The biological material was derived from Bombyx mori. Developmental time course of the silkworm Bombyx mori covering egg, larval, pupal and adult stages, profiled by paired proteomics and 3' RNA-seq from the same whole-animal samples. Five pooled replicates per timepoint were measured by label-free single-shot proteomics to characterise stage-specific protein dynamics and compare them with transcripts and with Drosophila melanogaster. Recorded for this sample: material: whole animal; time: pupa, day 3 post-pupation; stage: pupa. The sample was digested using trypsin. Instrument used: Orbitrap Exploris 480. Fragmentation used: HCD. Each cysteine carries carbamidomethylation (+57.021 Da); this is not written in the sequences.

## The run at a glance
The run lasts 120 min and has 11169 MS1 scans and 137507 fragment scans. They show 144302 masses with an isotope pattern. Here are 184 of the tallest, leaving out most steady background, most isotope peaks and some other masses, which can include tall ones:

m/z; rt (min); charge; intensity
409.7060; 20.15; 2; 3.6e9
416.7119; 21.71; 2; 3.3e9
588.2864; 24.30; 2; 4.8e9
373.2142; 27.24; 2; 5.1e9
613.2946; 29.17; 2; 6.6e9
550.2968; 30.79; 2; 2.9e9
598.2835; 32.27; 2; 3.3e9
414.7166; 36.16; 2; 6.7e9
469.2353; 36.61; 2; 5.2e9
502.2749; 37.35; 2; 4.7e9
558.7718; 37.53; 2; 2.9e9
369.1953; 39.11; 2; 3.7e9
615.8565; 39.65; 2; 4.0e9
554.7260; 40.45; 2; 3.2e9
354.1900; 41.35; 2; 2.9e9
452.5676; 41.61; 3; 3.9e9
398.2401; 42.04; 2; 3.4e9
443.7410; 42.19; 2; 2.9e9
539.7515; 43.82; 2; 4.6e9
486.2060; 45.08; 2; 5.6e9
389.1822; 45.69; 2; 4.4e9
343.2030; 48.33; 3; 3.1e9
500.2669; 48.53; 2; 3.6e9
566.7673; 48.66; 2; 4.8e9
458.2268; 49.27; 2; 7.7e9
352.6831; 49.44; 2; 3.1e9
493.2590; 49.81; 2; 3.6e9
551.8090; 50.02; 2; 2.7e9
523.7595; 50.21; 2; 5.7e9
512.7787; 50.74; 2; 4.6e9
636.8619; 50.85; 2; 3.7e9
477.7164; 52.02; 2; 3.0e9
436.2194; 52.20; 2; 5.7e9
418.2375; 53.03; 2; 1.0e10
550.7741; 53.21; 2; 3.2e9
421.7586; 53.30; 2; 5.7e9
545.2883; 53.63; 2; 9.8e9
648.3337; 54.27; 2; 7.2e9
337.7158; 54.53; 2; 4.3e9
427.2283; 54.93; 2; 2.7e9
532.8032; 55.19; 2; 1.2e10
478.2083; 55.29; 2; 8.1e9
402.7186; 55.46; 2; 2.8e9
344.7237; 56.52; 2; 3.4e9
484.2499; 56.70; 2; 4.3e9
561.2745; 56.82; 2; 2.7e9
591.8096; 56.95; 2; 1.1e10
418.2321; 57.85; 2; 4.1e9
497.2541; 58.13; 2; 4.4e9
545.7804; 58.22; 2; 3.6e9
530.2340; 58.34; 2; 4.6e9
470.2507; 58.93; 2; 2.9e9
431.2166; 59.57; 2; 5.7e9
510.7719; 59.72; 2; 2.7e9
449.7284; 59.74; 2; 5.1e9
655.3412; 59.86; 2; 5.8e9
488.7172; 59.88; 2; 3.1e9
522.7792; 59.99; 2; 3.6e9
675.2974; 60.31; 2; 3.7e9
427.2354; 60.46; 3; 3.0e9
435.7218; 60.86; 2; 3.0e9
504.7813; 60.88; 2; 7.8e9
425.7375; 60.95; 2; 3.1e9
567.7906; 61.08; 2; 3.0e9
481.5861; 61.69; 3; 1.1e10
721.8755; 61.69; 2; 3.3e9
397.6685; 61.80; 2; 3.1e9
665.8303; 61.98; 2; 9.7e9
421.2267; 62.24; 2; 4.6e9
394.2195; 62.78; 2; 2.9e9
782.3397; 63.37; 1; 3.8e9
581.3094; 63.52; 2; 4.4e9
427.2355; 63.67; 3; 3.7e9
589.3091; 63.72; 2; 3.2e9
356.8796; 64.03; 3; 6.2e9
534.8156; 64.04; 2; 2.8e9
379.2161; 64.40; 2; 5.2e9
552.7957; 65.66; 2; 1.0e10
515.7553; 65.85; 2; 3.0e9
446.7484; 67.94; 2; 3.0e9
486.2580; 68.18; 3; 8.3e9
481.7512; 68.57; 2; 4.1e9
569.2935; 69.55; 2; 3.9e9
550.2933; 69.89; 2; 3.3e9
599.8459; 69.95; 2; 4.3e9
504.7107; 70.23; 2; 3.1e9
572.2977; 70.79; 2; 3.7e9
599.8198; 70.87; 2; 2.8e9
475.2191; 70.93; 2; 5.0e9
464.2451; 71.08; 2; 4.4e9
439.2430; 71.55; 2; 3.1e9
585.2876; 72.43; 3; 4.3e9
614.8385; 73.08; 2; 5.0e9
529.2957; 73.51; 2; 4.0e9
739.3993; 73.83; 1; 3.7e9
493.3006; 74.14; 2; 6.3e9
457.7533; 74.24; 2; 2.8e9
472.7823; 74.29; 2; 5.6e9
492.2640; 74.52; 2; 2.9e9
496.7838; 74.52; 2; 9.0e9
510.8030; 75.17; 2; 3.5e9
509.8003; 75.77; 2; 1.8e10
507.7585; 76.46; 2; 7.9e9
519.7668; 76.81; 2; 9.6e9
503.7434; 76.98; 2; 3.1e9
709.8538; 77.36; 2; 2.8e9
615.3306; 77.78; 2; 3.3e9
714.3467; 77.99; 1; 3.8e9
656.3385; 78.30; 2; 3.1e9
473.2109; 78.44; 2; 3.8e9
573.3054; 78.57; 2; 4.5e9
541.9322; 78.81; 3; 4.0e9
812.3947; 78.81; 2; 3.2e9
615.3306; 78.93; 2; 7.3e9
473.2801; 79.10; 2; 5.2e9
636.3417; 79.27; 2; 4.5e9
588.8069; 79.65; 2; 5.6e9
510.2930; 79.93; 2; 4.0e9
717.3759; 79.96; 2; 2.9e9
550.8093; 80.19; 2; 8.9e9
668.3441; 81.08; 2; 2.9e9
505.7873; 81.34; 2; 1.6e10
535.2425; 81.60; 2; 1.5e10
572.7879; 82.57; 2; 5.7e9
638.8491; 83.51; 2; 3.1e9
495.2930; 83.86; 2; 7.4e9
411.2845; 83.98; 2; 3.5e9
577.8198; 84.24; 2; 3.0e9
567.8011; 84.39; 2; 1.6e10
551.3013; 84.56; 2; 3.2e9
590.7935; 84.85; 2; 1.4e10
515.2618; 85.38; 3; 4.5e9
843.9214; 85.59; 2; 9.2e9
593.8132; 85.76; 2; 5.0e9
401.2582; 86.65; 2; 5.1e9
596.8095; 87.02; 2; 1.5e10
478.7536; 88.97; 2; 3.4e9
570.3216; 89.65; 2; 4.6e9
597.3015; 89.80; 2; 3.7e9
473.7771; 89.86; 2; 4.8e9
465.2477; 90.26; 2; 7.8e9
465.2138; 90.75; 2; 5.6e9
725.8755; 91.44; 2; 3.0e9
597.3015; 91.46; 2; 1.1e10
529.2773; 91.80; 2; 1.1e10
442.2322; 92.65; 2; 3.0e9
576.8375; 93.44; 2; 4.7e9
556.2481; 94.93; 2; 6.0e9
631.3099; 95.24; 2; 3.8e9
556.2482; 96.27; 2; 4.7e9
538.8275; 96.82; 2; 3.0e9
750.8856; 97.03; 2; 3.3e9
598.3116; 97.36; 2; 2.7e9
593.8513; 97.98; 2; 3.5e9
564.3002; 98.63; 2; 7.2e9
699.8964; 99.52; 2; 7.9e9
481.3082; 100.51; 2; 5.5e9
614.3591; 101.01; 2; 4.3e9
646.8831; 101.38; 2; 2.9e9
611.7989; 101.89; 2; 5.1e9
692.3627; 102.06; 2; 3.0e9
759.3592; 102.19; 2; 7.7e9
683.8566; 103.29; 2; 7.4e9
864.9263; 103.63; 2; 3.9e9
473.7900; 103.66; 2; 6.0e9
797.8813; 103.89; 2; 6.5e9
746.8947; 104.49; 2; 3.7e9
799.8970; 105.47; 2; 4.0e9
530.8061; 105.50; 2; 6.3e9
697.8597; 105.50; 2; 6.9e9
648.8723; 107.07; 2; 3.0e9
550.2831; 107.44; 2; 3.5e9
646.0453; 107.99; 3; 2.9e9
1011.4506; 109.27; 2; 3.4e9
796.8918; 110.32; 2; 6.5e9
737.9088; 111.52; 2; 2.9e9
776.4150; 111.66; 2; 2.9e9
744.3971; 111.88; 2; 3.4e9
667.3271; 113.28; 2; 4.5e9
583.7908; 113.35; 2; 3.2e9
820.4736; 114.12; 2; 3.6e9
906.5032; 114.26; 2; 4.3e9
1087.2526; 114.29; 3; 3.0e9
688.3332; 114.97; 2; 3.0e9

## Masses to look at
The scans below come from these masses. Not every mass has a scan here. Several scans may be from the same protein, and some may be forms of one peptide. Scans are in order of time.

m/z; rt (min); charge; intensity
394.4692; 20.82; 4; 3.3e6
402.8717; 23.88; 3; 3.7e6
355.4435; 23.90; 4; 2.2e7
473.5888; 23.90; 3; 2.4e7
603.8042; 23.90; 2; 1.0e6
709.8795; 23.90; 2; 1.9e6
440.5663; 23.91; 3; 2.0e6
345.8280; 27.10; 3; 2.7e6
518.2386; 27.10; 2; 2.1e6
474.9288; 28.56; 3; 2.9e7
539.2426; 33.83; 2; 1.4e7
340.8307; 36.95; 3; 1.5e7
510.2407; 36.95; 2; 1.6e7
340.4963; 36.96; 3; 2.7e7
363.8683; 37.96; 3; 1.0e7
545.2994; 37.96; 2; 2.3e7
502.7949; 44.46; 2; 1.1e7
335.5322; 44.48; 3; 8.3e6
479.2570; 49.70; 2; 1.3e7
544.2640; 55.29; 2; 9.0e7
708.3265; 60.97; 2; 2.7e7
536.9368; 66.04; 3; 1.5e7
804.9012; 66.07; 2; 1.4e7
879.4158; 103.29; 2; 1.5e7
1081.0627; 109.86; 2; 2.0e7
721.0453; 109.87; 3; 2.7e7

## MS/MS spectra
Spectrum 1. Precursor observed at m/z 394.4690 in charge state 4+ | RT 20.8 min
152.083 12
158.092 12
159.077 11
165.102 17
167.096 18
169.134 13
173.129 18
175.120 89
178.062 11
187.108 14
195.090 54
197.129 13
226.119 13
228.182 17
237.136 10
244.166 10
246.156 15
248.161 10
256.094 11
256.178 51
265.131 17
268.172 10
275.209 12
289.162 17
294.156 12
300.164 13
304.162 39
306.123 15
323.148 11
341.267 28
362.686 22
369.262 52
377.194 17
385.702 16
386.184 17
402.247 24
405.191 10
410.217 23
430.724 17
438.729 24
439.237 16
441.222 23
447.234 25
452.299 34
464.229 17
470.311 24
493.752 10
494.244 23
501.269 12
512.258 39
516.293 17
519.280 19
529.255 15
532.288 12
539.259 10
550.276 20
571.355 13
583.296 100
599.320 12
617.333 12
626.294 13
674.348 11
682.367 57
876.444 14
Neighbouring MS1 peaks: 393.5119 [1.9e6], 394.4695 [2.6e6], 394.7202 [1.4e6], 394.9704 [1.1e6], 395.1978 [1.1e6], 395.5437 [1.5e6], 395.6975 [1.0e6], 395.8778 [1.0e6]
Top candidate: RVLTTQGHVAAHER
Confidence in the match: secure, 99%
Ion assignments: y1-NH3 at 158.092, y1 at 175.120, int(GH) at 195.090, a2 at 228.182, int(HV) at 237.136, b2 at 256.178, int(GHV) at 294.156, y2 at 304.162, int(QGH) at 323.148, a3 at 341.267, b3 at 369.262, y7^2 at 410.217, y8^2 at 438.729, y3 at 441.222, b4-H2O at 452.299, b4 at 470.311, y9-H2O^2 at 493.752, y4-H2O at 494.244, y4 at 512.258, b5 at 571.355, y5 at 583.296, y6 at 682.367, y8 at 876.444

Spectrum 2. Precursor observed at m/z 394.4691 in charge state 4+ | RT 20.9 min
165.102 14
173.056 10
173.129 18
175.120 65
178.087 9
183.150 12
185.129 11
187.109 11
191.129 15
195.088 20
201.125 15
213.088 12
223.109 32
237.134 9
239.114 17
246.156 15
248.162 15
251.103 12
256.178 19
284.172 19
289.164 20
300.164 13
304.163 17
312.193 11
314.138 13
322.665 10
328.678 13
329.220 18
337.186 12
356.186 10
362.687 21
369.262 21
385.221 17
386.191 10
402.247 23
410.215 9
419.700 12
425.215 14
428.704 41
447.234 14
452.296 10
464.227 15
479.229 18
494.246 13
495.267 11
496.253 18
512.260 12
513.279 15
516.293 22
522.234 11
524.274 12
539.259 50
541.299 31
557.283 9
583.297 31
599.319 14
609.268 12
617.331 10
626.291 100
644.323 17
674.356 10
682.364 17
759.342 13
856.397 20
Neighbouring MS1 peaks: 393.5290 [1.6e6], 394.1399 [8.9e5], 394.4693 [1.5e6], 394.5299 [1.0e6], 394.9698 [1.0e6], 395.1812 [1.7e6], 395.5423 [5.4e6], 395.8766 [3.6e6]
The same precursor as scan 1 and at about the same time. Shared peaks include scan 1's b2, b3, y1, y2, y4, y5, y6 and y7^2.
Top candidate: RVLTTQGHVAAHER
Confidence in the match: secure, 99%
Ion assignments: y1 at 175.120, b2 at 256.178, y2 at 304.163, b3 at 369.262, y7^2 at 410.215, b4-H2O at 452.296, y4-H2O at 494.246, y4 at 512.260, y5 at 583.297, y6 at 682.364

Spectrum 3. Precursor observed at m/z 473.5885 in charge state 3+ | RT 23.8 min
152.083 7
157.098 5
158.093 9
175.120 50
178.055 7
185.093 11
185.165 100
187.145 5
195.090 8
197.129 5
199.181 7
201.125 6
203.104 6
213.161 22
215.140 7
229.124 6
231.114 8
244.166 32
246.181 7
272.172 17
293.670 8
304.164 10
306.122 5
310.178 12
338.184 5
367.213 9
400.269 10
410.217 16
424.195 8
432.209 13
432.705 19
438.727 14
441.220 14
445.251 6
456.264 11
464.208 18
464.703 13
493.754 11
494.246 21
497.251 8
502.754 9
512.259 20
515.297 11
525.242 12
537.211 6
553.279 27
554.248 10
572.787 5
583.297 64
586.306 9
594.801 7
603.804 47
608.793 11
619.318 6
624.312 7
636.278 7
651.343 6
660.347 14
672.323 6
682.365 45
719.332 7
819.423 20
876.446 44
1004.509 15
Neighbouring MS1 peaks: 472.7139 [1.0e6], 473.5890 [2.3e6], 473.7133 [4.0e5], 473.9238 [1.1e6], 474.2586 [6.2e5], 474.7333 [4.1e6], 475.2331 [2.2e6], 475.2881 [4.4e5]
Against scan 1, this peptide measures about 156.10 Da lighter. Shared peaks include that scan's y2, y3, y4, y5, y6, y7^2, y8 and y8^2. Shifted by that mass: that scan's b3 to 213.161 (b2 here).
Top candidate: VLTTQGHVAAHER
Confidence in the match: secure, 99%
Ion assignments: y1-NH3 at 158.093, y1 at 175.120, int(TT-H2O) at 185.093, a2 at 185.165, int(LT-CO) at 187.145, int(GH) at 195.090, int(LT-H2O) at 197.129, int(TT) at 203.104, b2 at 213.161, int(LT) at 215.140, y2 at 304.164, y7^2 at 410.217, y3-NH3 at 424.195, y8^2 at 438.727, y3 at 441.220, b9-H2O^2 at 445.251, y9-H2O^2 at 493.754, y4-H2O at 494.246, y9^2 at 502.754, y4 at 512.259, y10^2 at 553.279, y5 at 583.297, y11-H2O^2 at 594.801, y11^2 at 603.804, y12-H2O^2 at 651.343, y12^2 at 660.347, y6 at 682.365, y7 at 819.423, y8 at 876.446, y9 at 1004.509

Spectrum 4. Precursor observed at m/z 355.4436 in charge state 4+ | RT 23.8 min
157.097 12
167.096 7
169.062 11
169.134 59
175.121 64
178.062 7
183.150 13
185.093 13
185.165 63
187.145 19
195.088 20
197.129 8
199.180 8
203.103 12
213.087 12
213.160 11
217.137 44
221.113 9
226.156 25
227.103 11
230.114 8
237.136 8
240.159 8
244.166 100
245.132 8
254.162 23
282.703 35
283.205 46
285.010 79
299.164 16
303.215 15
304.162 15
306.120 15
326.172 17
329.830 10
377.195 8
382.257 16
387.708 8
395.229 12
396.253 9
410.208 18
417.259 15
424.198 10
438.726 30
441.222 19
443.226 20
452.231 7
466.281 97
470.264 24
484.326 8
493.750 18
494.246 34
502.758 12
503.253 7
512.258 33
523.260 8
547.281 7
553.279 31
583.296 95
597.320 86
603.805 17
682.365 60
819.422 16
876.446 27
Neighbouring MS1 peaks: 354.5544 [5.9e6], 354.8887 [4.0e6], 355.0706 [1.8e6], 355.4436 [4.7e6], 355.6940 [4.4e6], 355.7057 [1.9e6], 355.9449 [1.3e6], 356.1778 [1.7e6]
The same neutral mass as scan 3, at another charge and at about the same time. The peaks in common include that scan's y5, y6, y7, y8, y8^2, y9^2, y10^2 and y11^2.
Top candidate: VLTTQGHVAAHER
Confidence in the match: secure, 99%
Ion assignments: y1 at 175.121, a2 at 185.165, b2 at 213.160, y3^2 at 221.113, y2 at 304.162, y3-NH3 at 424.198, y8^2 at 438.726, y3 at 441.222, y9-H2O^2 at 493.750, y4-H2O at 494.246, y9^2 at 502.758, y4 at 512.258, y10^2 at 553.279, y5 at 583.296, y11^2 at 603.805, y6 at 682.365, y7 at 819.422, y8 at 876.446

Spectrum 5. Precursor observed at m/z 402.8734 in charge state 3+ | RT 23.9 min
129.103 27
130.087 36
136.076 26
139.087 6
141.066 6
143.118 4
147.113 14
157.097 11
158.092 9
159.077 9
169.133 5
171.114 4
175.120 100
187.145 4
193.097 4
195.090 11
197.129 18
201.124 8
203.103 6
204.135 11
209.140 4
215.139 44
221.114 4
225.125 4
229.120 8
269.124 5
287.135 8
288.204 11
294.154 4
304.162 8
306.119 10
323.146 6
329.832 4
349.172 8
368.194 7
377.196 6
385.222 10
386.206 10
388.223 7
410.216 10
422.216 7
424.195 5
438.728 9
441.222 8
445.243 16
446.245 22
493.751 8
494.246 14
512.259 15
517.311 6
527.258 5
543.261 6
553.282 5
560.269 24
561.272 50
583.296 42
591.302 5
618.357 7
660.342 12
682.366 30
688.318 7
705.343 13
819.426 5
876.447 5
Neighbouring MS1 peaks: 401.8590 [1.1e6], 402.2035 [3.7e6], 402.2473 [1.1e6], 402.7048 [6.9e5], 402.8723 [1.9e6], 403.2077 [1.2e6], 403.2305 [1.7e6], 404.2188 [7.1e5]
Against scan 3, this peptide measures about 212.15 Da lighter. The two peak together, so the shorter may have broken off the longer in the ion source. The peaks in common include scan 3's y4, y5, y6, y7, y7^2, y8, y8^2 and y10^2.
Top candidate: TTQGHVAAHER
Confidence in the match: secure, 99%
Ion assignments: y1-NH3 at 158.092, y1 at 175.120, b2 at 203.103, y3^2 at 221.114, y2-NH3 at 287.135, int(GHV) at 294.154, y2 at 304.162, int(QGH) at 323.146, y7^2 at 410.216, int(QGHV) at 422.216, y3-NH3 at 424.195, y8^2 at 438.728, y3 at 441.222, y9-H2O^2 at 493.751, y4-H2O at 494.246, y4 at 512.259, y10^2 at 553.282, y5 at 583.296, y6 at 682.366, y7 at 819.426, y8 at 876.447

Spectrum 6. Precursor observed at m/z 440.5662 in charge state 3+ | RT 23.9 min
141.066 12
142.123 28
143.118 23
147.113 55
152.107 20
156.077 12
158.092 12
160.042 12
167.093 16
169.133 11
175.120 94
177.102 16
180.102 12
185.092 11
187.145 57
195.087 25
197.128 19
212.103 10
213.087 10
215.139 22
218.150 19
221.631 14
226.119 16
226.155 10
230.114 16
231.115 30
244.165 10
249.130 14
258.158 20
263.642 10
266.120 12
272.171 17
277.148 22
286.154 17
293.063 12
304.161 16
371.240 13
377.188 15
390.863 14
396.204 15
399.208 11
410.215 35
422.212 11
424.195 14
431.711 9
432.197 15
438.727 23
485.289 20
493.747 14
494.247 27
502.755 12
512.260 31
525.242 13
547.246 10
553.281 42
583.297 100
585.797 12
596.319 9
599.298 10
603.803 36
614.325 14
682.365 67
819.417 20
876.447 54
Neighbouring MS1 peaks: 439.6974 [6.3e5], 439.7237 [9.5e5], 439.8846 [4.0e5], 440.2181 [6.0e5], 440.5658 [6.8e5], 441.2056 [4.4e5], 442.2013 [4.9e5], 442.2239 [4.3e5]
Relative to scan 3, the neutral mass is about 99.07 Da lighter. The two peak together, so the shorter may have broken off the longer in the ion source. The peaks in common include scan 3's y6, y7, y7^2, y8, y8^2, y9^2, y10^2 and y11^2.
Top candidate: LTTQGHVAAHER
Confidence in the match: secure, 99%
Ion assignments: y1-NH3 at 158.092, int(GH-CO) at 167.093, y1 at 175.120, a2 at 187.145, int(GH) at 195.087, b2-H2O at 197.128, int(TQ-H2O) at 212.103, b2 at 215.139, int(TQ) at 230.114, y2-H2O at 286.154, y2 at 304.161, b8-NH3^2 at 396.204, y7^2 at 410.215, y3-NH3 at 424.195, y8^2 at 438.727, y9-H2O^2 at 493.747, y4-H2O at 494.247, y9^2 at 502.755, y4 at 512.260, y10^2 at 553.281, y5 at 583.297, y11^2 at 603.803, y6 at 682.365, y7 at 819.417, y8 at 876.447

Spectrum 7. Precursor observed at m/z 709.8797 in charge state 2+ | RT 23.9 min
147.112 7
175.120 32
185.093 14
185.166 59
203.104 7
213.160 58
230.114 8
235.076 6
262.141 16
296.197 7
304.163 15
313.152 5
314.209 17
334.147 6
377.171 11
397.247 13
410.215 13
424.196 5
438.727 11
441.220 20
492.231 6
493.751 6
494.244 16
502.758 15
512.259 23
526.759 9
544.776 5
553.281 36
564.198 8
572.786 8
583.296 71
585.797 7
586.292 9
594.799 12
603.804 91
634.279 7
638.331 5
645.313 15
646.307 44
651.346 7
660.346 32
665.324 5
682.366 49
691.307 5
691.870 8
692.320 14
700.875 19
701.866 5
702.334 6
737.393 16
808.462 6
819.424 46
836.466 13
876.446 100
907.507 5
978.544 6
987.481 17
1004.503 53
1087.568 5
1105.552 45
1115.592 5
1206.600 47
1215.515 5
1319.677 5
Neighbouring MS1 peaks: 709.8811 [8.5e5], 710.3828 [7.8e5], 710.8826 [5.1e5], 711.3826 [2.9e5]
The same neutral mass as scan 4, in a different charge state and at about the same time. Recurring here: scan 4's y5, y6, y7, y8, y8^2, y9^2, y10^2 and y11^2.
Top candidate: VLTTQGHVAAHER
Confidence in the match: secure, 99%
Ion assignments: y1 at 175.120, int(TT-H2O) at 185.093, a2 at 185.166, int(TT) at 203.104, b2 at 213.160, int(TQ) at 230.114, b3-H2O at 296.197, y2 at 304.163, b3 at 314.209, b4-H2O at 397.247, y7^2 at 410.215, y3-NH3 at 424.196, y8^2 at 438.727, y3 at 441.220, y9-H2O^2 at 493.751, y4-H2O at 494.244, y9^2 at 502.758, y4 at 512.259, y10^2 at 553.281, y5 at 583.296, y11-H2O^2 at 594.799, y11^2 at 603.804, y12-H2O^2 at 651.346, y12^2 at 660.346, y6 at 682.366, precursor-H2O^2 at 700.875, b7 at 737.393, y7 at 819.424, b8 at 836.466, y8 at 876.446, b9 at 907.507, b10 at 978.544, y9-NH3 at 987.481, y9 at 1004.503, y10 at 1105.552, b11 at 1115.592, y11 at 1206.600, y12 at 1319.677

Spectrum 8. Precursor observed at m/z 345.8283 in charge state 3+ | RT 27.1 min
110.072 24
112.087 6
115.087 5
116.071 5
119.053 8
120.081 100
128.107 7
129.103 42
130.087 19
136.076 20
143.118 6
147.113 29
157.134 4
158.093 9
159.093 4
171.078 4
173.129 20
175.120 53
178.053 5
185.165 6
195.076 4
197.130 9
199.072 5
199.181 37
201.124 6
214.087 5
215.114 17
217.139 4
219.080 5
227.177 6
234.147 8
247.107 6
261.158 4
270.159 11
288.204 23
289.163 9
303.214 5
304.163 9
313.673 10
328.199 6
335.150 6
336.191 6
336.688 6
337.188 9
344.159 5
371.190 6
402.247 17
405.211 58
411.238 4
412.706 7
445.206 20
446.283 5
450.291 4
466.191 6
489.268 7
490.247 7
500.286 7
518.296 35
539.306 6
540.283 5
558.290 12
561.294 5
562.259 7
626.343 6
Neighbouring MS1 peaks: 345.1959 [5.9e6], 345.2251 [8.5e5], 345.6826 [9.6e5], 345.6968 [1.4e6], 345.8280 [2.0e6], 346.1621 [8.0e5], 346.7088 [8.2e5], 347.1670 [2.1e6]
Top candidate: FM(+15.99)DSHLNR
Confidence in the match: secure, 99%
Ion assignments: Imm-H at 110.072, Imm-R-NH3 at 112.087, Imm-F at 120.081, y1-NH3 at 158.093, y1 at 175.120, y4^2 at 270.159, y2 at 289.163, y5^2 at 313.673, y6^2 at 371.190, y3 at 402.247, y4 at 539.306, y5 at 626.343

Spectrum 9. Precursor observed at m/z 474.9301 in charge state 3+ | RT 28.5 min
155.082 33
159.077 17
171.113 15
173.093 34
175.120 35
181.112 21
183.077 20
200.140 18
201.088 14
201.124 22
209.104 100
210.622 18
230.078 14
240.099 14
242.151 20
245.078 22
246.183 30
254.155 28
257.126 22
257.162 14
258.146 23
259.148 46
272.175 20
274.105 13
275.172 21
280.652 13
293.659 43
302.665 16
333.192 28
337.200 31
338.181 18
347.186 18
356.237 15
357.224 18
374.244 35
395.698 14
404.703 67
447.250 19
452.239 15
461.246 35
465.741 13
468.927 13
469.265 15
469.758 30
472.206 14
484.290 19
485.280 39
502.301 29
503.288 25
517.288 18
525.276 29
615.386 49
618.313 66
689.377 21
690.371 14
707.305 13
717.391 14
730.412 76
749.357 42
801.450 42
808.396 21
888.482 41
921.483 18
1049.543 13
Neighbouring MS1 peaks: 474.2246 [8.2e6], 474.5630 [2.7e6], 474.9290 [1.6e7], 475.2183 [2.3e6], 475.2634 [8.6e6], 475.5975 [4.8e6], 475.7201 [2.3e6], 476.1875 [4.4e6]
Top candidate: HAKPTSADLQQVK
Confidence in the match: secure, 99%
Ion assignments: int(SA) at 159.077, a2 at 181.112, int(AK) at 200.140, b2 at 209.104, int(LQ) at 242.151, y2 at 246.183, int(QQ) at 257.126, b5-H2O^2 at 259.148, int(SAD) at 274.105, b6-H2O^2 at 302.665, b3 at 337.200, b7-H2O^2 at 338.181, b7^2 at 347.186, y3 at 374.244, b8-H2O^2 at 395.698, b8^2 at 404.703, b9-H2O^2 at 452.239, b9^2 at 461.246, precursor-H2O^3 at 468.927, precursor-H2O^3 M+1 at 469.265, int(PTSAD) at 472.206, y4-H2O at 484.290, y4 at 502.301, b5-H2O at 517.288, b10^2 at 525.276, y5 at 615.386, y6 at 730.412, y7 at 801.450, b8 at 808.396, y8 at 888.482, b9 at 921.483, b10 at 1049.543

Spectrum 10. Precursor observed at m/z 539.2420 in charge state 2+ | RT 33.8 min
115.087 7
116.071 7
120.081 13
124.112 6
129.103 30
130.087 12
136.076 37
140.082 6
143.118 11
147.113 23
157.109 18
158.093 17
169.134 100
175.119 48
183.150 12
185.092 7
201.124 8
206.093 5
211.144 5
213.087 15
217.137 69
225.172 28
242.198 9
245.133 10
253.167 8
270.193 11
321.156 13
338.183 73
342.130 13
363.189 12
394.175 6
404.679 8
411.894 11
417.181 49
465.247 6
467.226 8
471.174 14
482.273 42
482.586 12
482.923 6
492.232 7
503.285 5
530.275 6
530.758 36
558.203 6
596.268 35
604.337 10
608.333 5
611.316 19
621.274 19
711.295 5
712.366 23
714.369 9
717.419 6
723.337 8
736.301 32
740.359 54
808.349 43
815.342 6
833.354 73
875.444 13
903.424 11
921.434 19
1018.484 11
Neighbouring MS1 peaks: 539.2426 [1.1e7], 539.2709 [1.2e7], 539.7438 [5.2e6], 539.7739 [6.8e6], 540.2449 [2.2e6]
Top candidate: LMPDEESEK
Confidence in the match: secure, 99%
Ion assignments: y1-H2O at 129.103, y1-NH3 at 130.087, y1 at 147.113, a2 at 217.137, b2 at 245.133, int(PDE) at 342.130, y3 at 363.189, y7^2 at 417.181, int(PDEE) at 471.174, y4 at 492.232, int(PDEES) at 558.203, y5 at 621.274, y6 at 736.301, y7-H2O at 815.342, y7 at 833.354

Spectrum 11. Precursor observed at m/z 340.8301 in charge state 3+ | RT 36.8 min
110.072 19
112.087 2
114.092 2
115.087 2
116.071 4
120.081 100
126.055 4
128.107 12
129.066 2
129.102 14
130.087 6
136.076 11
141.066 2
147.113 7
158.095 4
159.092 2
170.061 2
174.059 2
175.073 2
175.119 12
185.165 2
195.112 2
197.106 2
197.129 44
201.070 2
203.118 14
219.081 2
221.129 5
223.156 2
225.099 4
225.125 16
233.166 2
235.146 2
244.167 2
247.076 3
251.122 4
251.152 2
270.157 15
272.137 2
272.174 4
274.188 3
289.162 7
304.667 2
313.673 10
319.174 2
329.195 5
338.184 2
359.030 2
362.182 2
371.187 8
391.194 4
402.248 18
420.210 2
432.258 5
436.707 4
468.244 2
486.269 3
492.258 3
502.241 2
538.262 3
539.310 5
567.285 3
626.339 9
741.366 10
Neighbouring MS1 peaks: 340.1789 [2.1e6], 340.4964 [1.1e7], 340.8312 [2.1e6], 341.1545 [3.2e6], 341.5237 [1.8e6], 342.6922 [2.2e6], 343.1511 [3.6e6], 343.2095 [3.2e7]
Top candidate: FMDSHLNR via the M+1 peak
Confidence in the match: secure, 99%
Ion assignments: Imm-H at 110.072, Imm-R-NH3 at 112.087, Imm-F at 120.081, y1-NH3 at 158.095, y1 at 175.119, int(SH-CO) at 197.106, int(MD-CO) at 219.081, int(HL-CO) at 223.156, int(SH) at 225.099, int(MD) at 247.076, a2 at 251.122, int(HL) at 251.152, y4^2 at 270.157, y2-NH3 at 272.137, y2 at 289.162, y5-H2O^2 at 304.667, y5^2 at 313.673, int(SHL) at 338.184, y6-H2O^2 at 362.182, y6^2 at 371.187, y3 at 402.248, y7^2 at 436.707, y4 at 539.310, y5 at 626.339, y6 at 741.366

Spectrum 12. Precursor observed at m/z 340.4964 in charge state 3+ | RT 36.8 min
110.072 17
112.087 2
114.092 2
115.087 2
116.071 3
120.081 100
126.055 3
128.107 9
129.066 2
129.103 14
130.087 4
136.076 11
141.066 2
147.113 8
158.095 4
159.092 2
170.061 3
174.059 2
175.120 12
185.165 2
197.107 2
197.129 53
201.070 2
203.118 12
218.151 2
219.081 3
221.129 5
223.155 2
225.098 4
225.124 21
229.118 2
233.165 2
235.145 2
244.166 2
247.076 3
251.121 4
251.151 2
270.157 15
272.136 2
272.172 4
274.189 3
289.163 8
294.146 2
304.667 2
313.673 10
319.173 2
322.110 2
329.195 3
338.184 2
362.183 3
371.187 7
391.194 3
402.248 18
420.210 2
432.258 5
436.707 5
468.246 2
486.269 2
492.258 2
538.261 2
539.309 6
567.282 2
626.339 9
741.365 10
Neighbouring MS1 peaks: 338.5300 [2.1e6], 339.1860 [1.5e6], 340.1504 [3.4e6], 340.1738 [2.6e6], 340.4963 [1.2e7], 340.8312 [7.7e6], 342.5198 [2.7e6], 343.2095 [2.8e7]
Relative to scan 8, the neutral mass is about 16.00 Da lighter. Shared peaks include that scan's y1, y2, y3, y4, y4^2, y5, y5^2 and y6^2.
Top candidate: FMDSHLNR
Confidence in the match: secure, 99%
Ion assignments: Imm-H at 110.072, Imm-R-NH3 at 112.087, Imm-F at 120.081, y1-NH3 at 158.095, y1 at 175.120, int(MD-CO) at 219.081, int(HL-CO) at 223.155, int(SH) at 225.098, int(MD) at 247.076, a2 at 251.121, int(HL) at 251.151, y4^2 at 270.157, y2-NH3 at 272.136, y2 at 289.163, y5-H2O^2 at 304.667, y5^2 at 313.673, int(SHL) at 338.184, y6-H2O^2 at 362.183, y6^2 at 371.187, y3 at 402.248, y7^2 at 436.707, y4 at 539.309, y5 at 626.339, y6 at 741.365

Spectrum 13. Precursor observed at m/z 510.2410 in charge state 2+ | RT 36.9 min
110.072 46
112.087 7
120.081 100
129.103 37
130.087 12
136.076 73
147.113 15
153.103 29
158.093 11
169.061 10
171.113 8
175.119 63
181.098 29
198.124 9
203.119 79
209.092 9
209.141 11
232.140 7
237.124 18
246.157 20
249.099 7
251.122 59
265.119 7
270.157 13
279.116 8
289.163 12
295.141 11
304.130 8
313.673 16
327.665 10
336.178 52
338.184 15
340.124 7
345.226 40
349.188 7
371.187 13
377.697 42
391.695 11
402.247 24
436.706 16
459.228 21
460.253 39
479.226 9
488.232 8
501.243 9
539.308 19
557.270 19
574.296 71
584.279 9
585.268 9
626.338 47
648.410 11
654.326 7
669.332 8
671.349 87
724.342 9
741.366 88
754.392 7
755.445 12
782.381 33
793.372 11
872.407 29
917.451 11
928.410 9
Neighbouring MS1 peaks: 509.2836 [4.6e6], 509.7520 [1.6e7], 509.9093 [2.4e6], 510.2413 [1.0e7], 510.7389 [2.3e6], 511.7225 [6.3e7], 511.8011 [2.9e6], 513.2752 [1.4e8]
The same neutral mass as scan 12, at another charge and at about the same time. The peaks in common include scan 12's y3, y4, y4^2, y5, y5^2, y6, y6^2 and y7^2.
Top candidate: FMDSHLNR
Confidence in the match: secure, 99%
Ion assignments: Imm-H at 110.072, Imm-R-NH3 at 112.087, Imm-F at 120.081, y1-NH3 at 158.093, y1 at 175.119, a2 at 251.122, y4^2 at 270.157, b2 at 279.116, y2 at 289.163, y5^2 at 313.673, int(SHL) at 338.184, int(DSH) at 340.124, y6^2 at 371.187, y3 at 402.247, y7^2 at 436.706, y4 at 539.308, y5 at 626.338, y6-NH3 at 724.342, y6 at 741.366, y7 at 872.407

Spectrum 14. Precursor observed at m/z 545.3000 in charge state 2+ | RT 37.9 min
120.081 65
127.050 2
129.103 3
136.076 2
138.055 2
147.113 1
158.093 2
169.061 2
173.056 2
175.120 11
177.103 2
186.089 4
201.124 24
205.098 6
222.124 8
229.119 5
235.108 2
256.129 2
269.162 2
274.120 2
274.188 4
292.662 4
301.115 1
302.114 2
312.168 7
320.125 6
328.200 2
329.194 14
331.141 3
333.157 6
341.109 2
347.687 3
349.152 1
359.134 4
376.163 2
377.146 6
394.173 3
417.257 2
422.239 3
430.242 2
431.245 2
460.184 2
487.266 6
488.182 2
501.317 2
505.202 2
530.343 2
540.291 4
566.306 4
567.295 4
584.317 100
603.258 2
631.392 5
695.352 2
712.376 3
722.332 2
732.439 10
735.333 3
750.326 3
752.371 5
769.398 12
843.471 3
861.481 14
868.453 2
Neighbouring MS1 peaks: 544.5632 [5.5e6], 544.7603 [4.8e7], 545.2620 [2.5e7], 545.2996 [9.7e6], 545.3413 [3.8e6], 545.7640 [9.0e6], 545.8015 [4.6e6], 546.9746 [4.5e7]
Top candidate: DIETTINKR
Confidence in the match: secure, 99%
Ion assignments: y1-NH3 at 158.093, y1 at 175.120, a2 at 201.124, b2 at 229.119, y3 at 417.257, y7-H2O^2 at 422.239, y7^2 at 431.245, y4 at 530.343, y5 at 631.392, y6 at 732.439, y7-H2O at 843.471, y7 at 861.481
Probable second peptide in the scan: GDFGQPGTPGR/2 at m/z 544.76, with b2 at 173.056, b3 at 320.125, y3 at 329.194, b4 at 377.146, y4 at 430.242, y5 at 487.266, b5 at 505.202, y6 at 584.317, y7 at 712.376, y8 at 769.398

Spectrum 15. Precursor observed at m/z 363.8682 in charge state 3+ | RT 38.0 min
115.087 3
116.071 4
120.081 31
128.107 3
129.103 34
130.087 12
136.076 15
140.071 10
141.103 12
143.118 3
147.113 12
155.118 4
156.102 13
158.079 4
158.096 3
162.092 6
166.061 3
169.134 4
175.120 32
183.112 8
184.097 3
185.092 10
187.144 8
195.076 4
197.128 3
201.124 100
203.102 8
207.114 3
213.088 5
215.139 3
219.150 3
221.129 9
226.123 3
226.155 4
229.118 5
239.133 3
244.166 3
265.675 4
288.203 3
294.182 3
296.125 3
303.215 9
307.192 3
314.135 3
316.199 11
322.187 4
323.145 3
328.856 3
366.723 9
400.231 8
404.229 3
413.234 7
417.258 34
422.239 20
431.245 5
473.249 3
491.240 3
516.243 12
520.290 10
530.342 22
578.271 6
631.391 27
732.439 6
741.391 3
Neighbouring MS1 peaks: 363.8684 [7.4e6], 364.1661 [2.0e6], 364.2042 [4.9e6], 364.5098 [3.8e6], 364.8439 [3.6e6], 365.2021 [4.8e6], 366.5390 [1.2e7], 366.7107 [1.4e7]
The same neutral mass as scan 14, in a different charge state and at about the same time. Shared peaks include scan 14's b2, y1, y3, y4, y5, y6 and y7^2.
Top candidate: DIETTINKR
Confidence in the match: secure, 99%
Ion assignments: y1 at 175.120, int(TT-H2O) at 185.092, int(TI-CO) at 187.144, int(TI-H2O) at 197.128, a2 at 201.124, int(TT) at 203.102, int(TI) at 215.139, b2 at 229.118, y4^2 at 265.675, y2 at 303.215, y5-H2O^2 at 307.192, y5^2 at 316.199, y6^2 at 366.723, y3-NH3 at 400.231, y3 at 417.258, y7-H2O^2 at 422.239, y7^2 at 431.245, y4 at 530.342, y5 at 631.391, y6 at 732.439

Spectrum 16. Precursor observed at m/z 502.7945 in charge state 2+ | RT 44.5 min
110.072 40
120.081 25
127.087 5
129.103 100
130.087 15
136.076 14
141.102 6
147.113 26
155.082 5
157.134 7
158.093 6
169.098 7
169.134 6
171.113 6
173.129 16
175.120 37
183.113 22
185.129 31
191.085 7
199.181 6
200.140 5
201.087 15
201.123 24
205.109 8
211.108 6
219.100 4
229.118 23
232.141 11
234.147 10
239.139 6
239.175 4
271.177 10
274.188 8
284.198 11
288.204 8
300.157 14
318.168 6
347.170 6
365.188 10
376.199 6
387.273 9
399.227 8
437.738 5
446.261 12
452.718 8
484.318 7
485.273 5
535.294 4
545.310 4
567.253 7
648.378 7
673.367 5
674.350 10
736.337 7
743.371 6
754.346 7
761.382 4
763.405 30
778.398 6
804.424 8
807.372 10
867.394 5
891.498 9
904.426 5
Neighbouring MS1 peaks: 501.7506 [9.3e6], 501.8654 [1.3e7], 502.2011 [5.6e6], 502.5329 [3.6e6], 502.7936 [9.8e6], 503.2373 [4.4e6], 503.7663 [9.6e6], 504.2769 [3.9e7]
Top candidate: IKDLAVMSK
Confidence in the match: secure, 99%
Ion assignments: y1-H2O at 129.103, y1-NH3 at 130.087, y1 at 147.113, y2 at 234.147, b5^2 at 271.177, y3 at 365.188, y8-NH3^2 at 437.738, y8^2 at 446.261, y5 at 535.294, y6 at 648.378, y7 at 763.405, y8 at 891.498

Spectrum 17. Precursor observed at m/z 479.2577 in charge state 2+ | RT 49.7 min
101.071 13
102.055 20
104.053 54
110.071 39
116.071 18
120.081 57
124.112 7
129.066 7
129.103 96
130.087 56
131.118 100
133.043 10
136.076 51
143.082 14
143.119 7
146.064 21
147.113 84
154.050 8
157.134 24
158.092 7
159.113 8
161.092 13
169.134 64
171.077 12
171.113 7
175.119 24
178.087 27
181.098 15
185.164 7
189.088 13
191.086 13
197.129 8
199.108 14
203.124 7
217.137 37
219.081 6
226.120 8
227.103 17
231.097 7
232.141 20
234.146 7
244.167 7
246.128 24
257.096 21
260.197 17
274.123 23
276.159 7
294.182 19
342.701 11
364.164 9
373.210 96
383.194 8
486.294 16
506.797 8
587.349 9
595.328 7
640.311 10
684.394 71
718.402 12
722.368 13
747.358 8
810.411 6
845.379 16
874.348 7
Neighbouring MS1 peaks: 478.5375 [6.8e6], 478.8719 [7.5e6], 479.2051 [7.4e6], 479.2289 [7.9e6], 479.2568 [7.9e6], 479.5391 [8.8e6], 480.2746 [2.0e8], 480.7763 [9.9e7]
Top candidate: LCPTLPEK
Confidence in the match: secure, 99%
Ion assignments: Imm-E at 102.055, y1-H2O at 129.103, y1-NH3 at 130.087, Imm-C(cam) at 133.043, y1 at 147.113, a2 at 246.128, b2 at 274.123, y2 at 276.159, y6^2 at 342.701, y3 at 373.210, y4 at 486.294, y6 at 684.394

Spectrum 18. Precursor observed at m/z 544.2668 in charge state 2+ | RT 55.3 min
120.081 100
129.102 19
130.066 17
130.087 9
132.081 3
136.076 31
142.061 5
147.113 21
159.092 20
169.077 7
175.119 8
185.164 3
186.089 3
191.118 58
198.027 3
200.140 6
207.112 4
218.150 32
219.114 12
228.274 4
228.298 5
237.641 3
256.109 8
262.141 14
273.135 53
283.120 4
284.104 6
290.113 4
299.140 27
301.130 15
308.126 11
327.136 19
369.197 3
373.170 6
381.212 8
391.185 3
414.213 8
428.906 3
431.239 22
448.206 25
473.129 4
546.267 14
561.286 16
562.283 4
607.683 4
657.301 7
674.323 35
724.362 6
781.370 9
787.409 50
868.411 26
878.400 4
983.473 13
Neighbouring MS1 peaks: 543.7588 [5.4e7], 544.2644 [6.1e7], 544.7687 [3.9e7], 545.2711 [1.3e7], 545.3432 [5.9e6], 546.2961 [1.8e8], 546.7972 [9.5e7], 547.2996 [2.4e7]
Top candidate: NWLQDANAR
Confidence in the match: secure, 99%
Ion assignments: Imm-W at 159.092, y1 at 175.119, a2 at 273.135, b2-H2O at 283.120, b2-NH3 at 284.104, b2 at 301.130, b3 at 414.213, y4 at 431.239, y5 at 546.267, b5 at 657.301, y6 at 674.323, y7 at 787.409
Probable second peptide in the scan: AFSGYLGEDK/2 at m/z 543.76, with y1 at 147.113, b2 at 219.114, y2 at 262.141, y3 at 391.185, y4 at 448.206, y5 at 561.286, y7 at 781.370, y8 at 868.411

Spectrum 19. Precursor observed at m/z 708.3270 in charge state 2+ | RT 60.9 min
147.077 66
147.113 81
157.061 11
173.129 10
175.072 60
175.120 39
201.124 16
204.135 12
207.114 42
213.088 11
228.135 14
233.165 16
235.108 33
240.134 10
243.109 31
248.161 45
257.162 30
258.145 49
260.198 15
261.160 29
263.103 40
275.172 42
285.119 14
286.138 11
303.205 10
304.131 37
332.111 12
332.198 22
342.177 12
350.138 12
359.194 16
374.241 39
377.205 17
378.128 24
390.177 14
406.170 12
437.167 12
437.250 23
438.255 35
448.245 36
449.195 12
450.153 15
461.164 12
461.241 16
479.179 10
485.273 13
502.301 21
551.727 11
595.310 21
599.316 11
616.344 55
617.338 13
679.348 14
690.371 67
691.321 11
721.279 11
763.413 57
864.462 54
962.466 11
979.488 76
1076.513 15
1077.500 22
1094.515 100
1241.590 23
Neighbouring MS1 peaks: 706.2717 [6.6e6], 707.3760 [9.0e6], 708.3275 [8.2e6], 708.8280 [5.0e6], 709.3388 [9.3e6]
Top candidate: SSFDDTFNQVQK
Confidence in the match: secure, 99%
Ion assignments: a2 at 147.077, y1 at 147.113, b2-H2O at 157.061, b2 at 175.072, int(SF-CO) at 207.114, int(QV) at 228.135, int(SF) at 235.108, int(NQ) at 243.109, y2-H2O at 257.162, y2-NH3 at 258.145, int(FD) at 263.103, y2 at 275.172, b3-H2O at 304.131, int(DDT) at 332.111, int(NQV) at 342.177, int(SFD) at 350.138, y3 at 374.241, int(FDD) at 378.128, int(FNQ) at 390.177, b4 at 437.167, int(FDDT) at 479.179, y4-NH3 at 485.273, y4 at 502.301, y5-NH3 at 599.316, y5 at 616.344, y6 at 763.413, y7 at 864.462, y8-NH3 at 962.466, y8 at 979.488, y9-H2O at 1076.513, y9 at 1094.515, y10 at 1241.590

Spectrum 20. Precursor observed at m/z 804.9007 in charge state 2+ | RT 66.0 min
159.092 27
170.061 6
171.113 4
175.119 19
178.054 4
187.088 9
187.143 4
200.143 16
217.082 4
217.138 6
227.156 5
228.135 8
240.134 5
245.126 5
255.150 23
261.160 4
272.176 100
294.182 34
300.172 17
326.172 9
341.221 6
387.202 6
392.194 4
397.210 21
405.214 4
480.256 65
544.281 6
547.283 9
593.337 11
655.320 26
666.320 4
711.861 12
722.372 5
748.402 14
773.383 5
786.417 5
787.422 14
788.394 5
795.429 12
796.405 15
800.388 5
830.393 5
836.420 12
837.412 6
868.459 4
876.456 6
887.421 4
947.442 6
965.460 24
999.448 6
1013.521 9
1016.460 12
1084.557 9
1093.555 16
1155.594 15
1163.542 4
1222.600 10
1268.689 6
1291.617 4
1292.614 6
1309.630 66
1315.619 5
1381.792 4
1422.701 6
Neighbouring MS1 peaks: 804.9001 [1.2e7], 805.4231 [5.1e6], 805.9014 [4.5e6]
Top candidate: WISEKENELGEFK
Confidence in the match: secure, 99%
Ion assignments: Imm-W at 159.092, int(LG) at 171.113, int(SE) at 217.082, a2 at 272.176, y2 at 294.182, b2 at 300.172, b3 at 387.202, y3-H2O at 405.214, y9^2 at 547.283, y5 at 593.337, y11^2 at 655.320, y12^2 at 711.861, y6 at 722.372, b6 at 773.383, y7 at 836.420, b7 at 887.421, y8-H2O at 947.442, y8 at 965.460, b8-NH3 at 999.448, b8 at 1016.460, y9 at 1093.555, y10 at 1222.600, y11-H2O at 1291.617, y11-NH3 at 1292.614, y11 at 1309.630, b11 at 1315.619, y12 at 1422.701

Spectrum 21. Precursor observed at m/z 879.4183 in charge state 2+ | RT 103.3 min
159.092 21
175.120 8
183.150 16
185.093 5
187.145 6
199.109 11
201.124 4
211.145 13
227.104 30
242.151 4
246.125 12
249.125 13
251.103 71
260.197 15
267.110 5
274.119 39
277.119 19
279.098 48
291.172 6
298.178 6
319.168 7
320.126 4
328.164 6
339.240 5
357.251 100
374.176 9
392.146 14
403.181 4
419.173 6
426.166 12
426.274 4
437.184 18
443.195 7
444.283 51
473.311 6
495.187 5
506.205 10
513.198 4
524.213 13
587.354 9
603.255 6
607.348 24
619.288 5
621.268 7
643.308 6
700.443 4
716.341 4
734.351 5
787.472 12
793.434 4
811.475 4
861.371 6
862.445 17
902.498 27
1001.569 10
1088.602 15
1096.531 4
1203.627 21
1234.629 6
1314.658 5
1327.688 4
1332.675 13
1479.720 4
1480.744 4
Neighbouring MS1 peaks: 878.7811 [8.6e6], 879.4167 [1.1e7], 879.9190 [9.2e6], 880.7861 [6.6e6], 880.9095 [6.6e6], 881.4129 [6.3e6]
Top candidate: DYFEDSVDSLNNVIK
Confidence in the match: secure, 99%
Ion assignments: a2 at 251.103, y2 at 260.197, b2 at 279.098, int(NNV) at 328.164, int(FED) at 392.146, b3 at 426.166, y4 at 473.311, y5 at 587.354, y6 at 700.443, y7 at 787.472, y8 at 902.498, y9 at 1001.569, y10 at 1088.602, y11 at 1203.627, y12-H2O at 1314.658, y12 at 1332.675

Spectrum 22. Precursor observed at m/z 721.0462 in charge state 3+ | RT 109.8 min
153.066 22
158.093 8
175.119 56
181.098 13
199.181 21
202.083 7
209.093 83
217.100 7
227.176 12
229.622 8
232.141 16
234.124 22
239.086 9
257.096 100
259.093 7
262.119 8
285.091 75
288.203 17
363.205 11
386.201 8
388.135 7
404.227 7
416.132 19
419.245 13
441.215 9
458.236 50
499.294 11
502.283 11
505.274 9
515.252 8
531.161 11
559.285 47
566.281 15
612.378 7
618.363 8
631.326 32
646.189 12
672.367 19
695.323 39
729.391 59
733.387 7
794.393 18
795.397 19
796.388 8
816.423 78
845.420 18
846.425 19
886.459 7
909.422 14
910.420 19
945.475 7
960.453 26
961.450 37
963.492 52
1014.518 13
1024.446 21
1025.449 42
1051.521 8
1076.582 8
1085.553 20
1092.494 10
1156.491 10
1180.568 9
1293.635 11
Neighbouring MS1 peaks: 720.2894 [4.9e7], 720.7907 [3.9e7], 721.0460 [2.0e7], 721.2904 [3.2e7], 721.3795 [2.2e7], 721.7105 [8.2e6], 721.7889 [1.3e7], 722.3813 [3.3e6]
Top candidate: LLNSAIESGEALFSGITPEGR
Confidence in the match: secure, 99%
Ion assignments: y1-NH3 at 158.093, y1 at 175.119, y3^2 at 181.098, a2 at 199.181, b2 at 227.176, y4^2 at 229.622, y2 at 232.141, y4-NH3 at 441.215, y4 at 458.236, b5 at 499.294, y5 at 559.285, b6 at 612.378, y6 at 672.367, y7 at 729.391, y8 at 816.423, y9-H2O at 945.475, y9 at 963.492, b10 at 1014.518, y10 at 1076.582, b11 at 1085.553
Probable second peptide in the scan: NFELNIHLEGNFDLTGATR/3 at m/z 721.03, with b2 at 262.119, y4 at 404.227, y5 at 505.274, y6 at 618.363, y7 at 733.387, y10 at 1051.521, y11 at 1180.568

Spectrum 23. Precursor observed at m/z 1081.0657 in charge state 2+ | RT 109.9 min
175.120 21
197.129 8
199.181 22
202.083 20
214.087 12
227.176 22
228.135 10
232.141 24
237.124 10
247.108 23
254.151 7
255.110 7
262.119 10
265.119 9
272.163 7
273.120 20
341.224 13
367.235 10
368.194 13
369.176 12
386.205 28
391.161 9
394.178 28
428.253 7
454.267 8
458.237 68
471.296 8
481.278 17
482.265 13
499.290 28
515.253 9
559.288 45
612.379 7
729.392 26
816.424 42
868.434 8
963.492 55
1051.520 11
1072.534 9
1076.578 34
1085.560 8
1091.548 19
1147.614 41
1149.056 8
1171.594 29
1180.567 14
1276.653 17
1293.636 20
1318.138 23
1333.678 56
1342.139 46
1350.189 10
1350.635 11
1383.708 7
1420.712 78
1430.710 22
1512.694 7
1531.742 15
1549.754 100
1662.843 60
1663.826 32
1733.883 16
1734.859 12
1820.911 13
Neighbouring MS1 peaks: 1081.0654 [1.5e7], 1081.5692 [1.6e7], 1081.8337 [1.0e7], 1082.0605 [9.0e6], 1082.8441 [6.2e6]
The same neutral mass as scan 22, at another charge and at about the same time. The peaks in common include scan 22's y1, y2, y4, y5, y7, y8, y9 and y10.
Top candidate: LLNSAIESGEALFSGITPEGR
Confidence in the match: secure, 99%
Ion assignments: y1 at 175.120, a2 at 199.181, int(NS) at 202.083, b2 at 227.176, int(LN) at 228.135, y2 at 232.141, int(SAI-H2O) at 254.151, int(NSA-H2O) at 255.110, int(SAI) at 272.163, int(NSA) at 273.120, int(LNSA) at 386.205, b4 at 428.253, y4 at 458.237, a5 at 471.296, b5-H2O at 481.278, b5-NH3 at 482.265, b5 at 499.290, y5 at 559.288, b6 at 612.379, y7 at 729.392, y8 at 816.424, y9 at 963.492, y10 at 1076.578, b11 at 1085.560, y11 at 1147.614, y12 at 1276.653, y13 at 1333.678, y14 at 1420.712, y15-H2O at 1531.742, y15 at 1549.754, y16 at 1662.843, y17 at 1733.883, y18 at 1820.911

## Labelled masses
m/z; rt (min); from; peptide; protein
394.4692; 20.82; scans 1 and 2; RVLTTQGHVAAHER; Nesprin-1 (A0A8R2LZD3)
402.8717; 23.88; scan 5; TTQGHVAAHER; Nesprin-1 (A0A8R2LZD3)
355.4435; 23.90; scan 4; VLTTQGHVAAHER; Nesprin-1 (A0A8R2LZD3)
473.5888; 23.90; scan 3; VLTTQGHVAAHER; Nesprin-1 (A0A8R2LZD3)
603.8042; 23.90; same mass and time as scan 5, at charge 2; TTQGHVAAHER; Nesprin-1 (A0A8R2LZD3)
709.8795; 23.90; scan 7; VLTTQGHVAAHER; Nesprin-1 (A0A8R2LZD3)
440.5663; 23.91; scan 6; LTTQGHVAAHER; Nesprin-1 (A0A8R2LZD3)
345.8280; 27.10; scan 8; FM(+15.99)DSHLNR; Nesprin-1 (A0A8R2LZD3)
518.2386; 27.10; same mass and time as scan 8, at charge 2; FM(+15.99)DSHLNR; Nesprin-1 (A0A8R2LZD3)
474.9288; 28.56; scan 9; HAKPTSADLQQVK; Nesprin-1 (A0A8R2LZD3)
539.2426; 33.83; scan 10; LMPDEESEK; Nesprin-1 (A0A8R2LZD3)
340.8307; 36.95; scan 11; FMDSHLNR via the M+1 peak; Nesprin-1 (A0A8R2LZD3)
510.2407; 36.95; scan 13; FMDSHLNR; Nesprin-1 (A0A8R2LZD3)
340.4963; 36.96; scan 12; FMDSHLNR; Nesprin-1 (A0A8R2LZD3)
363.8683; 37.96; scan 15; DIETTINKR; Nesprin-1 (A0A8R2LZD3)
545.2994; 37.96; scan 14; DIETTINKR; Nesprin-1 (A0A8R2LZD3)
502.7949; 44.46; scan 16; IKDLAVMSK; Nesprin-1 (A0A8R2LZD3)
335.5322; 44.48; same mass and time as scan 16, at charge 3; IKDLAVMSK; Nesprin-1 (A0A8R2LZD3)
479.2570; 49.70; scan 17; LCPTLPEK; Nesprin-1 (A0A8R2LZD3)
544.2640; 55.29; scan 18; NWLQDANAR; Nesprin-1 (A0A8R2LZD3)
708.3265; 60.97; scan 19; SSFDDTFNQVQK; Nesprin-1 (A0A8R2LZD3)
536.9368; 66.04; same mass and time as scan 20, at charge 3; WISEKENELGEFK; Nesprin-1 (A0A8R2LZD3)
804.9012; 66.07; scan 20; WISEKENELGEFK; Nesprin-1 (A0A8R2LZD3)
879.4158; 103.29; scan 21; DYFEDSVDSLNNVIK; Nesprin-1 (A0A8R2LZD3)
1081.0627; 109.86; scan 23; LLNSAIESGEALFSGITPEGR; Nesprin-1 (A0A8R2LZD3)
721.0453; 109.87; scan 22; LLNSAIESGEALFSGITPEGR; Nesprin-1 (A0A8R2LZD3)

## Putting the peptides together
- Scans 1, 2, 3, 4, 5, 6, 7, 8, 9, 10, 11, 12, 13, 14, 15, 16, 17, 18, 19, 20, 21, 22 and 23: 15 peptides of Nesprin-1 (A0A8R2LZD3). These scans cover residues 2746-2753, 2773-2803, 2815-2835, 2847-2903, 2933-2941 and 2960-2973 of its 16957 residues.